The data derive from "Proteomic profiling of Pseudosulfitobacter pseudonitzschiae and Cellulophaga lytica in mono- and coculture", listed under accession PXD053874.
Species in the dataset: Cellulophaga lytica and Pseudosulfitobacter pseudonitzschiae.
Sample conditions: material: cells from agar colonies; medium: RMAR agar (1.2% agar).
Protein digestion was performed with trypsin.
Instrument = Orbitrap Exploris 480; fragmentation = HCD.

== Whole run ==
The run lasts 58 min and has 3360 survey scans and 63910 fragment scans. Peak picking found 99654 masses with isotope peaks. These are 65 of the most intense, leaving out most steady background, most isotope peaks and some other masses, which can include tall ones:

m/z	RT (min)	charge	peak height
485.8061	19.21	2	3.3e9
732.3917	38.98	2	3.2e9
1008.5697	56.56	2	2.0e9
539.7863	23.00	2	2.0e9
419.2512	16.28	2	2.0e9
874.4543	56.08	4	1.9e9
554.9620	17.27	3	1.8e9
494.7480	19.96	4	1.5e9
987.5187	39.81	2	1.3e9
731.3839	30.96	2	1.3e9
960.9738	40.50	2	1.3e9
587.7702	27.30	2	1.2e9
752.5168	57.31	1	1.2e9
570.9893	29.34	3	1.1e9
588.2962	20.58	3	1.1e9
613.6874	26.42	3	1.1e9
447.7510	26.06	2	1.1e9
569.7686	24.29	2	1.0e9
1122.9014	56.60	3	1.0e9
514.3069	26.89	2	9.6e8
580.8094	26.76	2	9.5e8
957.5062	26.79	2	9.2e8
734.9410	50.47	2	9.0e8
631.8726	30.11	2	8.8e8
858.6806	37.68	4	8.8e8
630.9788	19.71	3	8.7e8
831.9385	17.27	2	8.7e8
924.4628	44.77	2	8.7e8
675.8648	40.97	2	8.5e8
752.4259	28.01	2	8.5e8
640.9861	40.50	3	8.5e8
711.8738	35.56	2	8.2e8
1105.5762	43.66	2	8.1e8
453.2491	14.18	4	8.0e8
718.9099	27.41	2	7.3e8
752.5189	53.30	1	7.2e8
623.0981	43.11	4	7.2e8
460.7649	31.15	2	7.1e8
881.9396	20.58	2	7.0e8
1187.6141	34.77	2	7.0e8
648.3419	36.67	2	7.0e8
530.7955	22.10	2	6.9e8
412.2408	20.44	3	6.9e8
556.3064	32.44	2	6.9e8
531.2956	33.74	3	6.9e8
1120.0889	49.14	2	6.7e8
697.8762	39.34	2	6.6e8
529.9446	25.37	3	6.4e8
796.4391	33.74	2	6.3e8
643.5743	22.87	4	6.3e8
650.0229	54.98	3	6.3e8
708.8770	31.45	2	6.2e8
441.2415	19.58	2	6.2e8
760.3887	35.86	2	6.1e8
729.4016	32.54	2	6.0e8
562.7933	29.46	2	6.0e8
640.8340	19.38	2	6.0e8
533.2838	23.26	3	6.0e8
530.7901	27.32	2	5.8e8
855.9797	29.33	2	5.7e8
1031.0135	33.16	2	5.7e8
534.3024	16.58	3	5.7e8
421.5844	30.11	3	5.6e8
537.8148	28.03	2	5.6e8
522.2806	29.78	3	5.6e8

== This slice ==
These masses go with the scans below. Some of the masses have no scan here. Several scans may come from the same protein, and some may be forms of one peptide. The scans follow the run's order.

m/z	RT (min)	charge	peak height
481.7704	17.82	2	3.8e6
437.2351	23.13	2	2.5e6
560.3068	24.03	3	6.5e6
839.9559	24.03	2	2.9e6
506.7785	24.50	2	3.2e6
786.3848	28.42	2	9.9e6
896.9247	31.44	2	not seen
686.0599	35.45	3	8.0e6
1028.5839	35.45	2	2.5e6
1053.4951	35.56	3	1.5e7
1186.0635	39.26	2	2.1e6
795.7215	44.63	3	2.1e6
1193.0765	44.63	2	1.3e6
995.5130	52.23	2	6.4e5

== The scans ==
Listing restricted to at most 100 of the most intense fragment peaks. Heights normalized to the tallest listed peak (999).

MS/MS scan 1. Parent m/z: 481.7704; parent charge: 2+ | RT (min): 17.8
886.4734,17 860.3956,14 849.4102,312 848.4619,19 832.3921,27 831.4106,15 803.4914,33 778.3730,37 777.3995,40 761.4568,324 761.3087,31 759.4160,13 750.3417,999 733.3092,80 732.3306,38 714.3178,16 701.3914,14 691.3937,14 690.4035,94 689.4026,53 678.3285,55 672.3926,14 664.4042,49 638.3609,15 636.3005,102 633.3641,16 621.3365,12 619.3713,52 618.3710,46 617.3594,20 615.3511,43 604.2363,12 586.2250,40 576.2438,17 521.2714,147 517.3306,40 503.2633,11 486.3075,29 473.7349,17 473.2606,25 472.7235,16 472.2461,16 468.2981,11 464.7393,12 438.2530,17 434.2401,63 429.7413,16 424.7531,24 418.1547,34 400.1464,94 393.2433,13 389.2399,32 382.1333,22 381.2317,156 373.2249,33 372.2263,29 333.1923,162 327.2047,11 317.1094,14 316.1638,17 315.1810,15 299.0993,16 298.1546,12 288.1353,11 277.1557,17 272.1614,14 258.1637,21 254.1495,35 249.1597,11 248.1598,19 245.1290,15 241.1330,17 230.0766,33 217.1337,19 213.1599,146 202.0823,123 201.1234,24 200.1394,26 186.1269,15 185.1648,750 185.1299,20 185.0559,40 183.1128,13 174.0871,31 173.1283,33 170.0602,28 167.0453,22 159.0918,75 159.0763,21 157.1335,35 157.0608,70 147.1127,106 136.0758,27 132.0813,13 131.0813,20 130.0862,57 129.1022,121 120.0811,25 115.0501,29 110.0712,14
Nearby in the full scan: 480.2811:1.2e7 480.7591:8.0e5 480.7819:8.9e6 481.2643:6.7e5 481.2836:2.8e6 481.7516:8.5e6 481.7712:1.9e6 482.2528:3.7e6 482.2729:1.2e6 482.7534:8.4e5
Rank 1: SNPFKLEK [99%]
Source protein: Transglutaminase domain-containing protein (Celly_1991, F0RDQ2)
Peak assignments:
mz,ion
147.11,y1
389.24,y3
517.33,y4
664.40,y5
761.46,y6
381.23,y6++
438.25,y7++
202.08,b2
129.10,y1-H2O
130.09,y1-NH3
372.23,y6-H2O++
429.74,y7-NH3++
185.06,b2-NH3
174.09,a2
473.26,p-NH3++
120.08,F immonium
Probably co-isolated: LVNDSTWK, 2+, precursor 481.75. Ions: b2 213.16, b3 327.20, y2 333.19, y3 434.24, y4 521.27, y5 636.30, y6 750.34, y7 849.41

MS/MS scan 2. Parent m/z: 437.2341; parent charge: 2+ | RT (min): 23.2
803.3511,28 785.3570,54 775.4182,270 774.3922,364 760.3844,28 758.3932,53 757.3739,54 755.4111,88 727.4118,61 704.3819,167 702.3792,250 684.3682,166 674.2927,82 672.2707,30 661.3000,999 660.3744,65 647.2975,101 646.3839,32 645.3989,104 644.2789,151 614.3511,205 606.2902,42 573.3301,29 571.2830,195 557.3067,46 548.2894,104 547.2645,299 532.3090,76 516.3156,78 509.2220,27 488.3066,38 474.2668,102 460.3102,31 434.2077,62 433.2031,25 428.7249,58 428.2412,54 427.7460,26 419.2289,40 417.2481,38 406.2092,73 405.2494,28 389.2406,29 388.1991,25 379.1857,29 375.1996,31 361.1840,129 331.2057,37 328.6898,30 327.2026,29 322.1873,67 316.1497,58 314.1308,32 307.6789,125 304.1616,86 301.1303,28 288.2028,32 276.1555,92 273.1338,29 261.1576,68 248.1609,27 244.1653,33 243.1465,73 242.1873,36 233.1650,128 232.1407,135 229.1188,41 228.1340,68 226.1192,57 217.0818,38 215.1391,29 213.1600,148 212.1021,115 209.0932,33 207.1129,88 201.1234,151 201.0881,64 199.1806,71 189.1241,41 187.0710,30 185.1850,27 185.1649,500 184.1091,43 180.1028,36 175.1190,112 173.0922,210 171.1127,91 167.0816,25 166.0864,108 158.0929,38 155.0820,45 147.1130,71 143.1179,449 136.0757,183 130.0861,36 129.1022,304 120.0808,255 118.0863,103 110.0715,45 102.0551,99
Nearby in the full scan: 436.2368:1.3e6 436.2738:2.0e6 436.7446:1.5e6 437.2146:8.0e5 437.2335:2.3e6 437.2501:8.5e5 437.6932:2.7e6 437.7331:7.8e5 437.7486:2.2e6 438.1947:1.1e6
Rank 1: VLNWEGR [99%]
Source protein: Transglutaminase domain-containing protein (Celly_1991, F0RDQ2)
Peak assignments:
mz,ion
175.12,y1
232.14,y2
361.18,y3
547.26,y4
661.30,y5
774.39,y6
213.16,b2
327.20,b3
158.09,y1-NH3
644.28,y5-NH3
379.19,y6-NH3++
185.16,a2
428.72,p-NH3++
102.06,E immonium

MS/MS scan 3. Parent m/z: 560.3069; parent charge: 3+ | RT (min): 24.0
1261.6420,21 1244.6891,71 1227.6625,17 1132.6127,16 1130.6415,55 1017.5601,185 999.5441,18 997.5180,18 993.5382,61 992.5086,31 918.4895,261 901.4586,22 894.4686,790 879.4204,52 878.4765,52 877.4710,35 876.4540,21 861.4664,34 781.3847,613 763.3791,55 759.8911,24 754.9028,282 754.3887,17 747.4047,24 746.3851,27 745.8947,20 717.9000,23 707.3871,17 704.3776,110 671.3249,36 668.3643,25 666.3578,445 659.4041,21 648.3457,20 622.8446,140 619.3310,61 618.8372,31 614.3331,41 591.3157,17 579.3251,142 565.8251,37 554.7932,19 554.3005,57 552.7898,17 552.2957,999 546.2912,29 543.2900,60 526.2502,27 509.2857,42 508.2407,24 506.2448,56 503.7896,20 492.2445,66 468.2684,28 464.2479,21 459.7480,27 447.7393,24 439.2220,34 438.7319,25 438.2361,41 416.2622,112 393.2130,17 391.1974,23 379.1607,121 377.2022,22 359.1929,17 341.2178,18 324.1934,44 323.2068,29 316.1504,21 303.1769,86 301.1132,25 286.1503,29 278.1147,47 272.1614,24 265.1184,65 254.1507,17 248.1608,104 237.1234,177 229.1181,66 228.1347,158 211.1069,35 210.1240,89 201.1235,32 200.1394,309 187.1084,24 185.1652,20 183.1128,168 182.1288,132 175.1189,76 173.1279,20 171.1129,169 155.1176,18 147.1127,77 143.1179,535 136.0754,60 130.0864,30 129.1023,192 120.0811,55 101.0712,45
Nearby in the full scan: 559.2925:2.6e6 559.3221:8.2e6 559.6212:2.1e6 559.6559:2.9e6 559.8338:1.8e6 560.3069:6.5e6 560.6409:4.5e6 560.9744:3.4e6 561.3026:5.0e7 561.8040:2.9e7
Rank 1: AVTYNLVGNKIEETK [99%]
Source protein: Transglutaminase domain-containing protein (Celly_1991, F0RDQ2)
Peak assignments:
mz,ion
147.11,y1
248.16,y2
377.20,y3
506.24,y4
619.33,y5
861.47,y7
918.49,y8
459.75,y8++
1017.56,y9
509.29,y9++
1130.64,y10
565.83,y10++
1244.69,y11
622.84,y11++
704.38,y12++
754.90,y13++
171.11,b2
272.16,b3
129.10,y1-H2O
130.09,y1-NH3
359.19,y3-H2O
901.46,y8-NH3
999.54,y9-H2O
1227.66,y11-NH3
614.33,y11-NH3++
745.89,y13-H2O++
746.39,y13-NH3++
254.15,b3-H2O
143.12,a2
554.30,p-H2O+++
379.16,int(TYN)
391.20,int(YNL)
492.24,int(TYNL)
136.08,Y immonium
Probably co-isolated: QVLDSYIQR, 2+, precursor 561.30. Ions: y1 175.12, b2 228.13, y2 303.18, b3 341.22, y3 416.26, y4 579.33, y5 666.36, y6 781.38, y7 894.47, y8 993.54

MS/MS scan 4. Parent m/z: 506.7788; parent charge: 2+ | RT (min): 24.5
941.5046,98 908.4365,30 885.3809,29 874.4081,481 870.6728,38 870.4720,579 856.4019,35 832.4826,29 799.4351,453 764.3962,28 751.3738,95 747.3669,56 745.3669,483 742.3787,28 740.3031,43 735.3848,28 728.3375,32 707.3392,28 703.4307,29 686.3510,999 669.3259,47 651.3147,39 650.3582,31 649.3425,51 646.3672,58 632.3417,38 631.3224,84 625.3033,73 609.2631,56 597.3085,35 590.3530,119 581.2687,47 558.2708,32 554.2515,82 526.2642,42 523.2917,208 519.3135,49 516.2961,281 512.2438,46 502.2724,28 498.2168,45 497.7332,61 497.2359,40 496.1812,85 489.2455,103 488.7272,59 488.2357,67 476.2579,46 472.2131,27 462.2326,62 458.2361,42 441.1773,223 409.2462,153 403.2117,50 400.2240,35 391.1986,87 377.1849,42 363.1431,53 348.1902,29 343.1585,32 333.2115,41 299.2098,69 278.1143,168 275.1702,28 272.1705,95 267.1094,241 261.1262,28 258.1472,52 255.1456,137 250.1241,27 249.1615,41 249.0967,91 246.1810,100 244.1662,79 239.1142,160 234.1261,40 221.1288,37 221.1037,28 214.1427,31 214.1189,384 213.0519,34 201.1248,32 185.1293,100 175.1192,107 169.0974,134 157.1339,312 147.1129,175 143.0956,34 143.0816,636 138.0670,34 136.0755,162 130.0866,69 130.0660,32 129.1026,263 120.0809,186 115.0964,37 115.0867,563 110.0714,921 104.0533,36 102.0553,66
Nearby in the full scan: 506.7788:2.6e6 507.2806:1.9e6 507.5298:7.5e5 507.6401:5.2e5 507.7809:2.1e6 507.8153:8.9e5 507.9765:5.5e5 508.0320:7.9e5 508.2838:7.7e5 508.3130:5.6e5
Rank 1: AAAIYNYVK [99%]
Source protein: Transglutaminase domain-containing protein (Celly_1991, F0RDQ2)
Peak assignments:
mz,ion
147.11,y1
246.18,y2
409.25,y3
523.29,y4
686.35,y5
799.44,y6
400.22,y6++
870.47,y7
941.50,y8
143.08,b2
214.12,b3
129.10,y1-H2O
130.09,y1-NH3
669.33,y5-NH3
115.09,a2
348.19,int(AIY)
377.18,int(NYV)
391.20,int(IYN)
441.18,int(YNY)
462.23,int(AIYN)
136.08,Y immonium
Probably co-isolated: NKNTVEELASVSVK, 3+, precursor 506.61. Ions: y3 333.21, b4 458.24, y5 519.31, y6 590.35, y7 703.43, y8 832.48

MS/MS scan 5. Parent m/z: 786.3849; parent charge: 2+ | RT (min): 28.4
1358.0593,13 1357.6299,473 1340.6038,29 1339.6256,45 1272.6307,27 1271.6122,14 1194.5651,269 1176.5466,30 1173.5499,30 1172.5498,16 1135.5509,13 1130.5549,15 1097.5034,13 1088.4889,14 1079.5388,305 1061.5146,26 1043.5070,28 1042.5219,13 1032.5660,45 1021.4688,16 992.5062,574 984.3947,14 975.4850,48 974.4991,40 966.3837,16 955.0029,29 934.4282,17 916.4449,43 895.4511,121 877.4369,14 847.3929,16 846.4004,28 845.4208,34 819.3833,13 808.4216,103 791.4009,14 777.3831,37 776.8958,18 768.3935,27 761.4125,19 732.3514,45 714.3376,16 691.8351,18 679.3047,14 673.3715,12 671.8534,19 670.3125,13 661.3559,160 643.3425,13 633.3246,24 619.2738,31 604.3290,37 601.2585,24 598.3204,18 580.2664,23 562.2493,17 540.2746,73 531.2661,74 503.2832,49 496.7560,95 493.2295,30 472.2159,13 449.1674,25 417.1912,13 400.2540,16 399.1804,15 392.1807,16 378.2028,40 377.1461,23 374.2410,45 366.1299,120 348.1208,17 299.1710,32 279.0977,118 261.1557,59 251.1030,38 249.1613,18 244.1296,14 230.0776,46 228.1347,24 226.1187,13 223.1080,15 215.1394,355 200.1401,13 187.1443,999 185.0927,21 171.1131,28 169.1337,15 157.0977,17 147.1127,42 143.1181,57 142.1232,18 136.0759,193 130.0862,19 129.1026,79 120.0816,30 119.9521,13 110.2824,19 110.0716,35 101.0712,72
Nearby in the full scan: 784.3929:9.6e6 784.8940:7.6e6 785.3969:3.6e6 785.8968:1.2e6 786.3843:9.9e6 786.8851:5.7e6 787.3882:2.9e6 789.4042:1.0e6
Rank 1: TIYDSPSFGTELNK [99%]
Source protein: Transglutaminase domain-containing protein (Celly_1991, F0RDQ2)
Peak assignments:
mz,ion
147.11,y1
261.16,y2
374.24,y3
503.28,y4
604.33,y5
661.36,y6
808.42,y7
895.45,y8
992.51,y9
496.76,y9++
1079.54,y10
540.27,y10++
1194.57,y11
1357.63,y12
215.14,b2
378.20,b3
493.23,b4
580.27,b5
129.10,y1-H2O
130.09,y1-NH3
244.13,y2-NH3
643.34,y6-H2O
791.40,y7-NH3
877.44,y8-H2O
974.50,y9-H2O
975.49,y9-NH3
531.27,y10-H2O++
1176.55,y11-H2O
1339.63,y12-H2O
1340.60,y12-NH3
670.31,y12-H2O++
562.25,b5-H2O
187.14,a2
777.38,p-H2O++
157.10,int(SP-CO)
185.09,int(SP)
200.14,int(LN-CO)
228.13,int(LN)
251.10,int(YD-CO)
279.10,int(YD)
348.12,int(YDS-H2O)
366.13,int(YDS)
392.18,int(IYD)
619.27,int(PSFGTE)
120.08,F immonium
136.08,Y immonium

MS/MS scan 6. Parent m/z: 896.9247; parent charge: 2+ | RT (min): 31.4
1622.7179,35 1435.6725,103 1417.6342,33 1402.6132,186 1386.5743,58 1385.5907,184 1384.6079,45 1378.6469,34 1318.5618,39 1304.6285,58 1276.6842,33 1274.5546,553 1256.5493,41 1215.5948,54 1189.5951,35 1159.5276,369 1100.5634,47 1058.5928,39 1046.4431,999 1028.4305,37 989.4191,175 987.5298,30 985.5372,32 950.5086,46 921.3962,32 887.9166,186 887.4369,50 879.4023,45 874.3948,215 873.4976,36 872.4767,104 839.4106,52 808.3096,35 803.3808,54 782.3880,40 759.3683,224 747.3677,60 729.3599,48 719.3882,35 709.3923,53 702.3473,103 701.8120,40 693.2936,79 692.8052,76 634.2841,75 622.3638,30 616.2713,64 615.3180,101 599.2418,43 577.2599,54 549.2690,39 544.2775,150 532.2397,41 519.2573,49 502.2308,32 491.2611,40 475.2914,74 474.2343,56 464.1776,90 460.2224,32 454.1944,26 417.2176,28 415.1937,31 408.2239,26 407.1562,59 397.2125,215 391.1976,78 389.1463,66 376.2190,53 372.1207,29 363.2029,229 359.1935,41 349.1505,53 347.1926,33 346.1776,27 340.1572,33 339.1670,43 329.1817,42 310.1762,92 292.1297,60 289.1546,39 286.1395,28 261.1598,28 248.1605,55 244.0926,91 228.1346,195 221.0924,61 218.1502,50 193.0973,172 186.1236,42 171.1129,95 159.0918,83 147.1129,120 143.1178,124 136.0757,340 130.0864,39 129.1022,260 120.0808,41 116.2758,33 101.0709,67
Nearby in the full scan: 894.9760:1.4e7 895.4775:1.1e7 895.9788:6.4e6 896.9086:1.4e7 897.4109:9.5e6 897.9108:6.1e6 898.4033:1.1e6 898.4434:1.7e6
Rank 1: DGGKGYDDIYSFVQTK [75%]
Peak assignments:
mz,ion
147.11,y1
248.16,y2
376.22,y3
475.29,y4
622.36,y5
709.39,y6
985.54,y8
1100.56,y9
1215.59,y10
1378.65,y11
1435.67,y12
782.39,y13++
839.41,y15++
415.19,b5
808.31,b8
921.40,b9
1318.56,b12
1417.63,b13
129.10,y1-H2O
130.09,y1-NH3
359.19,y3-NH3
887.92,p-H2O++
101.07,Q immonium
120.08,F immonium
136.08,Y immonium

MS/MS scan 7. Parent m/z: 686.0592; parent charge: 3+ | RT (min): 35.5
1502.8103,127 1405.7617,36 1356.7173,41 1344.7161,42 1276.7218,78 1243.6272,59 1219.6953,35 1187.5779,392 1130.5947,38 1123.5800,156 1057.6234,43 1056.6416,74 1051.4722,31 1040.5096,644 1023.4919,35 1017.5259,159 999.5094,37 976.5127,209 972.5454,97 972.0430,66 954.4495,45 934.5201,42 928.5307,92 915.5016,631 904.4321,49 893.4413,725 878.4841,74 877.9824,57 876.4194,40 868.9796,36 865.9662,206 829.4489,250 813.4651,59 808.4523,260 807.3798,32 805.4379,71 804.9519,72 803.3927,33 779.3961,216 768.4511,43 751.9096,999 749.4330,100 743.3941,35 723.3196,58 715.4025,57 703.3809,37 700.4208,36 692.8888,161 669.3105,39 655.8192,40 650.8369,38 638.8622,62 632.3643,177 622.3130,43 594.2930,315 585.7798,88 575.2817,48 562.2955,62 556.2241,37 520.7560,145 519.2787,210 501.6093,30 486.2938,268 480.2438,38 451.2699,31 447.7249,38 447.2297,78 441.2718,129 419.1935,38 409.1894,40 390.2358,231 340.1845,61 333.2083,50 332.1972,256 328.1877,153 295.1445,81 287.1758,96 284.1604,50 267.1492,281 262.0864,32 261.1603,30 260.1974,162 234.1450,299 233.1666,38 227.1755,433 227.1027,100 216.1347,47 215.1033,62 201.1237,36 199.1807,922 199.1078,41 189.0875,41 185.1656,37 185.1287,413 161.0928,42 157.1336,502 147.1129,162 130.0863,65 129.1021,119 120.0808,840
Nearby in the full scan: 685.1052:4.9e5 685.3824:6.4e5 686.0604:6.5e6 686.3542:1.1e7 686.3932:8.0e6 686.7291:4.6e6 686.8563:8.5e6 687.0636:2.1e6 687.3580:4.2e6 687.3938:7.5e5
Rank 1: IIVDIPEGYKVETLPEIK [99%]
Source protein: Transglutaminase domain-containing protein (Celly_1991, F0RDQ2)
Peak assignments:
mz,ion
147.11,y1
260.20,y2
486.29,y4
700.42,y6
928.53,y8
1056.64,y9
1219.70,y10
1276.72,y11
638.86,y11++
1405.76,y12
703.38,y12++
1502.81,y13
751.91,y13++
808.45,y14++
865.97,y15++
915.50,y16++
972.04,y17++
227.18,b2
441.27,b4
129.10,y1-H2O
130.09,y1-NH3
743.39,y13-NH3++
199.18,a2
328.19,int(IVD)
340.18,int(IPE)
575.28,int(PEGYK)
972.55,y17++ isotope
Probably co-isolated: ALFFNM[+15.9949]IEGVSK, 2+, precursor 686.35. Ions: b2 185.13, y2 234.15, b3 332.20, y4 390.24, y5 519.28, y6 632.36, y7 779.40, y8 893.44, y9 1040.51, y10 1187.58

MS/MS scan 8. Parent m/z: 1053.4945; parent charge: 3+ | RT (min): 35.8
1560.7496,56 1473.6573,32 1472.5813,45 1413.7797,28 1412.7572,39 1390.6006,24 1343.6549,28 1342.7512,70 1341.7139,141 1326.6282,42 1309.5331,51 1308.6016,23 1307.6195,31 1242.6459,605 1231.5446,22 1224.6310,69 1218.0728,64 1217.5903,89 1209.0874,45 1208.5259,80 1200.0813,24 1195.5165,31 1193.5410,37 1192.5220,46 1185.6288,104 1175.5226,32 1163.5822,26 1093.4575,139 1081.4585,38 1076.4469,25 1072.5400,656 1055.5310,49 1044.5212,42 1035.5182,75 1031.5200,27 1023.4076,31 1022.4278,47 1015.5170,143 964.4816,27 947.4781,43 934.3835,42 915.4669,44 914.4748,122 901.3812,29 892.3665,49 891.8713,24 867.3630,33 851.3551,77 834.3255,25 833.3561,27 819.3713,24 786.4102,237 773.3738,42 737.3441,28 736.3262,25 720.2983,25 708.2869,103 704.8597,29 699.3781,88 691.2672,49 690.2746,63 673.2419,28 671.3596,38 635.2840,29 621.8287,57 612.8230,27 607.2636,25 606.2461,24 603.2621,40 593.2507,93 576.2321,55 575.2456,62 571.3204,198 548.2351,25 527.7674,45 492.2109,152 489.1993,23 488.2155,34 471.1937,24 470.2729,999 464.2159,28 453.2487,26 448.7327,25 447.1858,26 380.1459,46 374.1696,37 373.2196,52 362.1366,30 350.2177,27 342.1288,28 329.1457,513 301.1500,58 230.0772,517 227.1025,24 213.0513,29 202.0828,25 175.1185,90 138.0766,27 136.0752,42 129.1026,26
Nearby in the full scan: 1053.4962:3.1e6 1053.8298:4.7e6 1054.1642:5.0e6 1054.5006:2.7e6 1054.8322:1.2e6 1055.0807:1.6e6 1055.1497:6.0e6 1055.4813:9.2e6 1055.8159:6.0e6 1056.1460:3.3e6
Rank 1: no reliable match

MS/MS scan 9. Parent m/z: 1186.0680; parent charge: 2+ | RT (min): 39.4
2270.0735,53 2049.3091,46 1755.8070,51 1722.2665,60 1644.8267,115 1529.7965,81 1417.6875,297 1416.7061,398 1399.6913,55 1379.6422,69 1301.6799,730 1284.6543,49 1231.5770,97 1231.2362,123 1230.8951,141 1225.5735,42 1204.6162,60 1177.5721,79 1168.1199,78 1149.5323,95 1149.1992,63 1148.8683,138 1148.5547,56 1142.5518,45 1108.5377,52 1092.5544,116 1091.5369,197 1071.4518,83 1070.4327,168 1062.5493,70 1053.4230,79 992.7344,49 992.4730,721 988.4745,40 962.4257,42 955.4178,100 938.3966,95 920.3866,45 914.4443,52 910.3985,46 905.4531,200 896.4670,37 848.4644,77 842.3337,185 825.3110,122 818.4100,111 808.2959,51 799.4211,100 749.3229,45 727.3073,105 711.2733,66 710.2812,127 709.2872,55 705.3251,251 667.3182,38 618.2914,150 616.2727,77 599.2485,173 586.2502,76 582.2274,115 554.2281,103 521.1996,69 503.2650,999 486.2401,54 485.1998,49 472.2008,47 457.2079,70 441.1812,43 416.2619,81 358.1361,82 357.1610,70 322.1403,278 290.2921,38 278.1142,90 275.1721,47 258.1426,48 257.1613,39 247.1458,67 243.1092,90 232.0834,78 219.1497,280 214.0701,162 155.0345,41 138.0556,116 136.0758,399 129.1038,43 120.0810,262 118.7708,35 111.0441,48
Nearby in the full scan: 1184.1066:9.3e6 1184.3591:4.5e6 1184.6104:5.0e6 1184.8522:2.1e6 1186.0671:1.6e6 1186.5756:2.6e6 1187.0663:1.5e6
Rank 1: TGYYNQDIDP[+15.9949]LVASLSDPMQK [98%]
Source protein: Transglutaminase domain-containing protein (Celly_1991, F0RDQ2)
Peak assignments:
mz,ion
275.17,y2
503.27,y4
618.29,y5
705.33,y6
818.41,y7
1301.68,y12
1416.71,y13
1529.80,y14
1644.83,y15
2270.07,y20
322.14,b3
485.20,b4
599.25,b5
727.31,b6
842.33,b7
955.42,b8
129.10,y1-H2O
257.16,y2-H2O
258.14,y2-NH3
486.24,y4-NH3
1284.65,y12-NH3
1399.69,y13-NH3
582.23,b5-NH3
710.28,b6-NH3
825.31,b7-NH3
938.40,b8-NH3
1053.42,b9-NH3
457.21,a4
243.11,int(NQ)
278.11,int(YN)
357.16,int(PMQ)
358.14,int(NQD)
441.18,int(YYN)
521.20,int(YNQD)
136.08,Y immonium

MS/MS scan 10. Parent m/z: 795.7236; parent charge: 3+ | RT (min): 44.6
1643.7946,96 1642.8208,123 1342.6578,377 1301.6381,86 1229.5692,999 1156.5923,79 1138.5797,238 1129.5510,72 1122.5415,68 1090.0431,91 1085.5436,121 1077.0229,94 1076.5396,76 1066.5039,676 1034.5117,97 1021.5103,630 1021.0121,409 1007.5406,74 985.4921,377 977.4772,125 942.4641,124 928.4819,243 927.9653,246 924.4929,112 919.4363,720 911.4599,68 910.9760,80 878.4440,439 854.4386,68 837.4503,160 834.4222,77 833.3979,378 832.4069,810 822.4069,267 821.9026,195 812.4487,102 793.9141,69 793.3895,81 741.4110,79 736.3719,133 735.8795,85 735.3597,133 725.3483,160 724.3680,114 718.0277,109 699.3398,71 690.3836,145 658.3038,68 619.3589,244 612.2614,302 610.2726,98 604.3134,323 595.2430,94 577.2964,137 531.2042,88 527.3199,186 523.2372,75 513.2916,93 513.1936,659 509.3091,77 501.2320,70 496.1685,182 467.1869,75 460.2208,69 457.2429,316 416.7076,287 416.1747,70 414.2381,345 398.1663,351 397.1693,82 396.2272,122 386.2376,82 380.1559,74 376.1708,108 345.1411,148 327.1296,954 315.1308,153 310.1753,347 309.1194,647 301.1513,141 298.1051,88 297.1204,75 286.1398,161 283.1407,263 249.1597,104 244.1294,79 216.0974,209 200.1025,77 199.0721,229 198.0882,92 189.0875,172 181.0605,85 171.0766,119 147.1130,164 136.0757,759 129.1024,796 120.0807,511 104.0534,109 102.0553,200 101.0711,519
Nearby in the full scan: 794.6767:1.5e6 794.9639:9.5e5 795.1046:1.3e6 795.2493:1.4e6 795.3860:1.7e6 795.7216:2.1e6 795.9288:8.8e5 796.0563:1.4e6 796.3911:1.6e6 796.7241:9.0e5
Rank 1: ESQADVIGDKIYFSPMFFYK [99%]
Source protein: Transglutaminase domain-containing protein (Celly_1991, F0RDQ2)
Peak assignments:
mz,ion
147.11,y1
310.18,y2
457.24,y3
604.31,y4
735.36,y5
832.41,y6
416.71,y6++
919.44,y7
460.22,y7++
1066.50,y8
1229.57,y9
1342.66,y10
735.88,y11++
793.39,y12++
821.90,y13++
878.44,y14++
985.49,y16++
1021.01,y17++
345.14,b3
416.17,b4
531.20,b5
1156.59,b11
129.10,y1-H2O
1076.54,y18-NH3++
199.07,b2-H2O
327.13,b3-H2O
398.17,b4-H2O
513.19,b5-H2O
612.26,b6-H2O
725.35,b7-H2O
1138.58,b11-H2O
1301.64,b12-H2O
102.06,a1
189.09,a2
198.09,int(SQ-H2O)
200.10,int(QA)
216.10,int(SQ)
244.13,int(DK)
286.14,int(ADV)
301.15,int(GDK)
315.13,int(QAD)
376.17,int(PMF)
414.24,int(IGDK)
523.24,int(PMFF)
101.07,Q immonium
104.05,M immonium
120.08,F immonium
136.08,Y immonium
822.41,y13++ isotope
1021.51,y17++ isotope

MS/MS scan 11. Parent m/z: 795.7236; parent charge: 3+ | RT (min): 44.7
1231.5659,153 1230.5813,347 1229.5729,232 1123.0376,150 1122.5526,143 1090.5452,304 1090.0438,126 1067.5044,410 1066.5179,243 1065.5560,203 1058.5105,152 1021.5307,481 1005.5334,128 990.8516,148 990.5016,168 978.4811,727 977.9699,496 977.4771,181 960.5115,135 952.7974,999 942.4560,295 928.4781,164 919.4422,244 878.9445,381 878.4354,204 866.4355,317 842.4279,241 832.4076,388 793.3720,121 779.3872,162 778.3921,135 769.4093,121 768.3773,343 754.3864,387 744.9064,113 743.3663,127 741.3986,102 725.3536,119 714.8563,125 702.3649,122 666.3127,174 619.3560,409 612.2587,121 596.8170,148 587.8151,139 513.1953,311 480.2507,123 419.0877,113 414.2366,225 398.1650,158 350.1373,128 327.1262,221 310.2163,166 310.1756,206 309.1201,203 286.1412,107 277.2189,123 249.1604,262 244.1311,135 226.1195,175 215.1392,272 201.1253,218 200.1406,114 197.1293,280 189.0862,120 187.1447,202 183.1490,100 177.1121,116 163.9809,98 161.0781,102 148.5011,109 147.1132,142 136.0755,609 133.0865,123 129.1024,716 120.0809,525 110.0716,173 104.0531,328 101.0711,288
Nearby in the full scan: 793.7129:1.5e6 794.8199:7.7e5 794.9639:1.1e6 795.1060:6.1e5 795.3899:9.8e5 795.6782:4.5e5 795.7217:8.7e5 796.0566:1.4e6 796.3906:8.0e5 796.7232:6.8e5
The same precursor as scan 10 and at about the same time. The peaks in common include scan 10's y1, y2, y6, y7, y8, y9 and y14++.
Rank 1: ESQADVIGDKIYFSPMFFYK [90%]
Source protein: Transglutaminase domain-containing protein (Celly_1991, F0RDQ2)
Peak assignments:
mz,ion
147.11,y1
310.18,y2
832.41,y6
919.44,y7
1066.52,y8
1229.57,y9
878.44,y14++
743.37,b7
129.10,y1-H2O
327.13,b3-H2O
398.17,b4-H2O
513.20,b5-H2O
612.26,b6-H2O
725.35,b7-H2O
768.38,b14-H2O++
189.09,a2
286.14,int(ADV)
414.24,int(IGDK)
101.07,Q immonium
104.05,M immonium
120.08,F immonium
136.08,Y immonium
878.94,y14++ isotope
1230.58,y9 isotope

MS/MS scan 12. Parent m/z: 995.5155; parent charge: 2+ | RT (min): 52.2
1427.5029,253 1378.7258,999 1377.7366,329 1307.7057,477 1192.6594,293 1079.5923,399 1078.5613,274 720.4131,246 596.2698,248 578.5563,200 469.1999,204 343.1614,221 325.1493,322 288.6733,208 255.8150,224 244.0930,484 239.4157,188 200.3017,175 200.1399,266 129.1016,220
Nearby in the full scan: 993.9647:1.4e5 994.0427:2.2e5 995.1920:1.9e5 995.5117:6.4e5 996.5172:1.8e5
Rank 1: ENVGNVADINLMLTSMLR [90%]
Source protein: Transglutaminase domain-containing protein (Celly_1991, F0RDQ2)
Peak assignments:
mz,ion
720.41,y6
1078.56,y9
1377.74,y12
244.09,b2
343.16,b3
325.15,b3-H2O
596.27,b6-NH3

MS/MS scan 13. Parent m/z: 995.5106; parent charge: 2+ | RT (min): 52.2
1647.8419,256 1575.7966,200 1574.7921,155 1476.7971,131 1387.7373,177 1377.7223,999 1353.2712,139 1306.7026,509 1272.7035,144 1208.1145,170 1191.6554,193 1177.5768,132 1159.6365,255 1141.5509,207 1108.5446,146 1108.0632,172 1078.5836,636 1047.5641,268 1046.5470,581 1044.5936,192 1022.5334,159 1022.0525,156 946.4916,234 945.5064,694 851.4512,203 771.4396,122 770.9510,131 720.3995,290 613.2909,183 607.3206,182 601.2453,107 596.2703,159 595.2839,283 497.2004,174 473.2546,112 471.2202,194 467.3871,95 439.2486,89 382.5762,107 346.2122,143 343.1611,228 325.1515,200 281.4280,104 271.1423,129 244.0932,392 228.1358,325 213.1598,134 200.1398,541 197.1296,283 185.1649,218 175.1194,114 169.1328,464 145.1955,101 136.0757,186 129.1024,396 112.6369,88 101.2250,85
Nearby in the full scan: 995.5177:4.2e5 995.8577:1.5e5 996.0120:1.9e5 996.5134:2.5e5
The same precursor as scan 12 and at about the same time. The peaks in common include that scan's b2, b3, y6, y9 and y12.
Rank 1: ENVGNVADINLMLTSMLR [99%]
Source protein: Transglutaminase domain-containing protein (Celly_1991, F0RDQ2)
Peak assignments:
mz,ion
175.12,y1
607.32,y5
720.40,y6
851.45,y7
1078.58,y9
1191.66,y10
1306.70,y11
1377.72,y12
1476.80,y13
1647.84,y15
244.09,b2
343.16,b3
613.29,b6
325.15,b3-H2O
497.20,b5-NH3
595.28,b6-H2O
596.27,b6-NH3
271.14,int(NVG)
Probably co-isolated: NLNEVEEIAGNIIGMNLITPQTSAEGKK, 3+, precursor 995.19. Ions: b2 228.14, b4 471.22, y9 945.51, y10 1046.55, y11 1159.64

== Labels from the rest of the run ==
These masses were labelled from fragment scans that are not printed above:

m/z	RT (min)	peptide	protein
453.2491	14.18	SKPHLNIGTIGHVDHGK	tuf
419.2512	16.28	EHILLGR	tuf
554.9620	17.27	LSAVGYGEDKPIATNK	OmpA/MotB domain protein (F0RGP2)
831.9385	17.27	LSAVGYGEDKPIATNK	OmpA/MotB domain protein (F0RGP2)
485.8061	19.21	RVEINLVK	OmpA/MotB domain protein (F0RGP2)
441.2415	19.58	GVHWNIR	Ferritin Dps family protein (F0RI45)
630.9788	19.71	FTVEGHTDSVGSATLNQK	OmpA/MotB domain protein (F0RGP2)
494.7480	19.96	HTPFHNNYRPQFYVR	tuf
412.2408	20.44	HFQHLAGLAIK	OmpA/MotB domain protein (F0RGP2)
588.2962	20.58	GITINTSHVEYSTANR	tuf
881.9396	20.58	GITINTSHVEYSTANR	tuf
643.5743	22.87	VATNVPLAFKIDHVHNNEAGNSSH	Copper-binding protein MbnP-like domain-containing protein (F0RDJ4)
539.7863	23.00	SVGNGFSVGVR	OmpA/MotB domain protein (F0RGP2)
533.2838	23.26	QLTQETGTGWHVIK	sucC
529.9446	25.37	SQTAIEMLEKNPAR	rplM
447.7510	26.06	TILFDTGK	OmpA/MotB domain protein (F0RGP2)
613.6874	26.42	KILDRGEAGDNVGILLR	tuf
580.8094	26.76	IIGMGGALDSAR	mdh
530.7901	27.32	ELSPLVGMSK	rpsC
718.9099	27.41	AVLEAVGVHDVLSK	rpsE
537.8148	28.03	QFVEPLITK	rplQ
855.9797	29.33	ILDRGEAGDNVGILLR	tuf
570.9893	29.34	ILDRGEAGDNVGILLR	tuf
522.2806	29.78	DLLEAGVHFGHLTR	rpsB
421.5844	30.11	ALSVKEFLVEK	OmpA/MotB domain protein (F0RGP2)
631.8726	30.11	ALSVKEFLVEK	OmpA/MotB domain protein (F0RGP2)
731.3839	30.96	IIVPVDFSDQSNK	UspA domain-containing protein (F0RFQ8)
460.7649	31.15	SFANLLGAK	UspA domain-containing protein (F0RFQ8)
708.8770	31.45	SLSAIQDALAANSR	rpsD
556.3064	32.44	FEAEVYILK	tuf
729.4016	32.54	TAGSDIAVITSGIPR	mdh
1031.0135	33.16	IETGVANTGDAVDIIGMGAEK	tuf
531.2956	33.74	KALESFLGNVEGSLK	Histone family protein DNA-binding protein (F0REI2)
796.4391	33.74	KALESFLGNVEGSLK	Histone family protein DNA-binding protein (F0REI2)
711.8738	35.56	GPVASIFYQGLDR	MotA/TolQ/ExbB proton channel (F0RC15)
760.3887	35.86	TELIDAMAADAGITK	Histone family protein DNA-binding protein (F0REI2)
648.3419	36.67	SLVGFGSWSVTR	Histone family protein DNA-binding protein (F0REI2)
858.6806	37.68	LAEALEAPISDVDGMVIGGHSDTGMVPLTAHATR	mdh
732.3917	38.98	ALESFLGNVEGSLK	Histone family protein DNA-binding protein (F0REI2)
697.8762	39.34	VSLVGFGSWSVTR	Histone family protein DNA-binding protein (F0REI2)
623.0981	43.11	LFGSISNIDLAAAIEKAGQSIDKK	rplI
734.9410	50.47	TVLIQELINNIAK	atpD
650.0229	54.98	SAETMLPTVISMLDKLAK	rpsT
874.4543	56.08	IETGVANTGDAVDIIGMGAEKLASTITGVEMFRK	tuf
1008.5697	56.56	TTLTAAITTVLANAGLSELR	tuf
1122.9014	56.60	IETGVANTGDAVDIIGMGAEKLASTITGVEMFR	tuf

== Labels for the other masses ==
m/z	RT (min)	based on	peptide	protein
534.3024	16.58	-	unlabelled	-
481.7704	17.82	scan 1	SNPFKLEK	Transglutaminase domain-containing protein (F0RDQ2)
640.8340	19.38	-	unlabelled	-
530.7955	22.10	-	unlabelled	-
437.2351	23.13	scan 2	VLNWEGR	Transglutaminase domain-containing protein (F0RDQ2)
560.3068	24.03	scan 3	AVTYNLVGNKIEETK	Transglutaminase domain-containing protein (F0RDQ2)
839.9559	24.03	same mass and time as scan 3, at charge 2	AVTYNLVGNKIEETK	Transglutaminase domain-containing protein (F0RDQ2)
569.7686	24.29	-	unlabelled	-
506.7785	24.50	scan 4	AAAIYNYVK	Transglutaminase domain-containing protein (F0RDQ2)
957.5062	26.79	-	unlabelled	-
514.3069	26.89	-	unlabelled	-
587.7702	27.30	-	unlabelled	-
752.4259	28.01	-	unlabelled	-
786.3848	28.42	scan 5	TIYDSPSFGTELNK	Transglutaminase domain-containing protein (F0RDQ2)
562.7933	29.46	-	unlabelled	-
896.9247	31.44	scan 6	DGGKGYDDIYSFVQTK (uncertain)	-
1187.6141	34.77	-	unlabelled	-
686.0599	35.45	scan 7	IIVDIPEGYKVETLPEIK	Transglutaminase domain-containing protein (F0RDQ2)
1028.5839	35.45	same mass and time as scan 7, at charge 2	IIVDIPEGYKVETLPEIK	Transglutaminase domain-containing protein (F0RDQ2)
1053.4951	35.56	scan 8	unlabelled	-
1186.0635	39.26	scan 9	TGYYNQDIDP[+15.9949]LVASLSDPMQK	Transglutaminase domain-containing protein (F0RDQ2)
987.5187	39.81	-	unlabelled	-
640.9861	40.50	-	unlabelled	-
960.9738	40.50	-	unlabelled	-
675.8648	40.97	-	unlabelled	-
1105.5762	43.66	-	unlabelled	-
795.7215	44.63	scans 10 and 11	ESQADVIGDKIYFSPMFFYK	Transglutaminase domain-containing protein (F0RDQ2)
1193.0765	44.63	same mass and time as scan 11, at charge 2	ESQADVIGDKIYFSPMFFYK	Transglutaminase domain-containing protein (F0RDQ2)
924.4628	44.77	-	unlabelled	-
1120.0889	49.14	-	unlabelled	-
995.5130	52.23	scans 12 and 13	ENVGNVADINLMLTSMLR	Transglutaminase domain-containing protein (F0RDQ2)
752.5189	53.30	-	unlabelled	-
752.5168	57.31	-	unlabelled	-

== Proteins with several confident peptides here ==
- Scans 1, 2, 3, 4, 5, 7, 9, 10, 11, 12 and 13: 9 peptides of Transglutaminase domain-containing protein (Celly_1991, F0RDQ2). These scans cover residues 108-122, 298-341, 364-381, 440-446, 545-564, 567-574 and 591-608 of its 671 residues.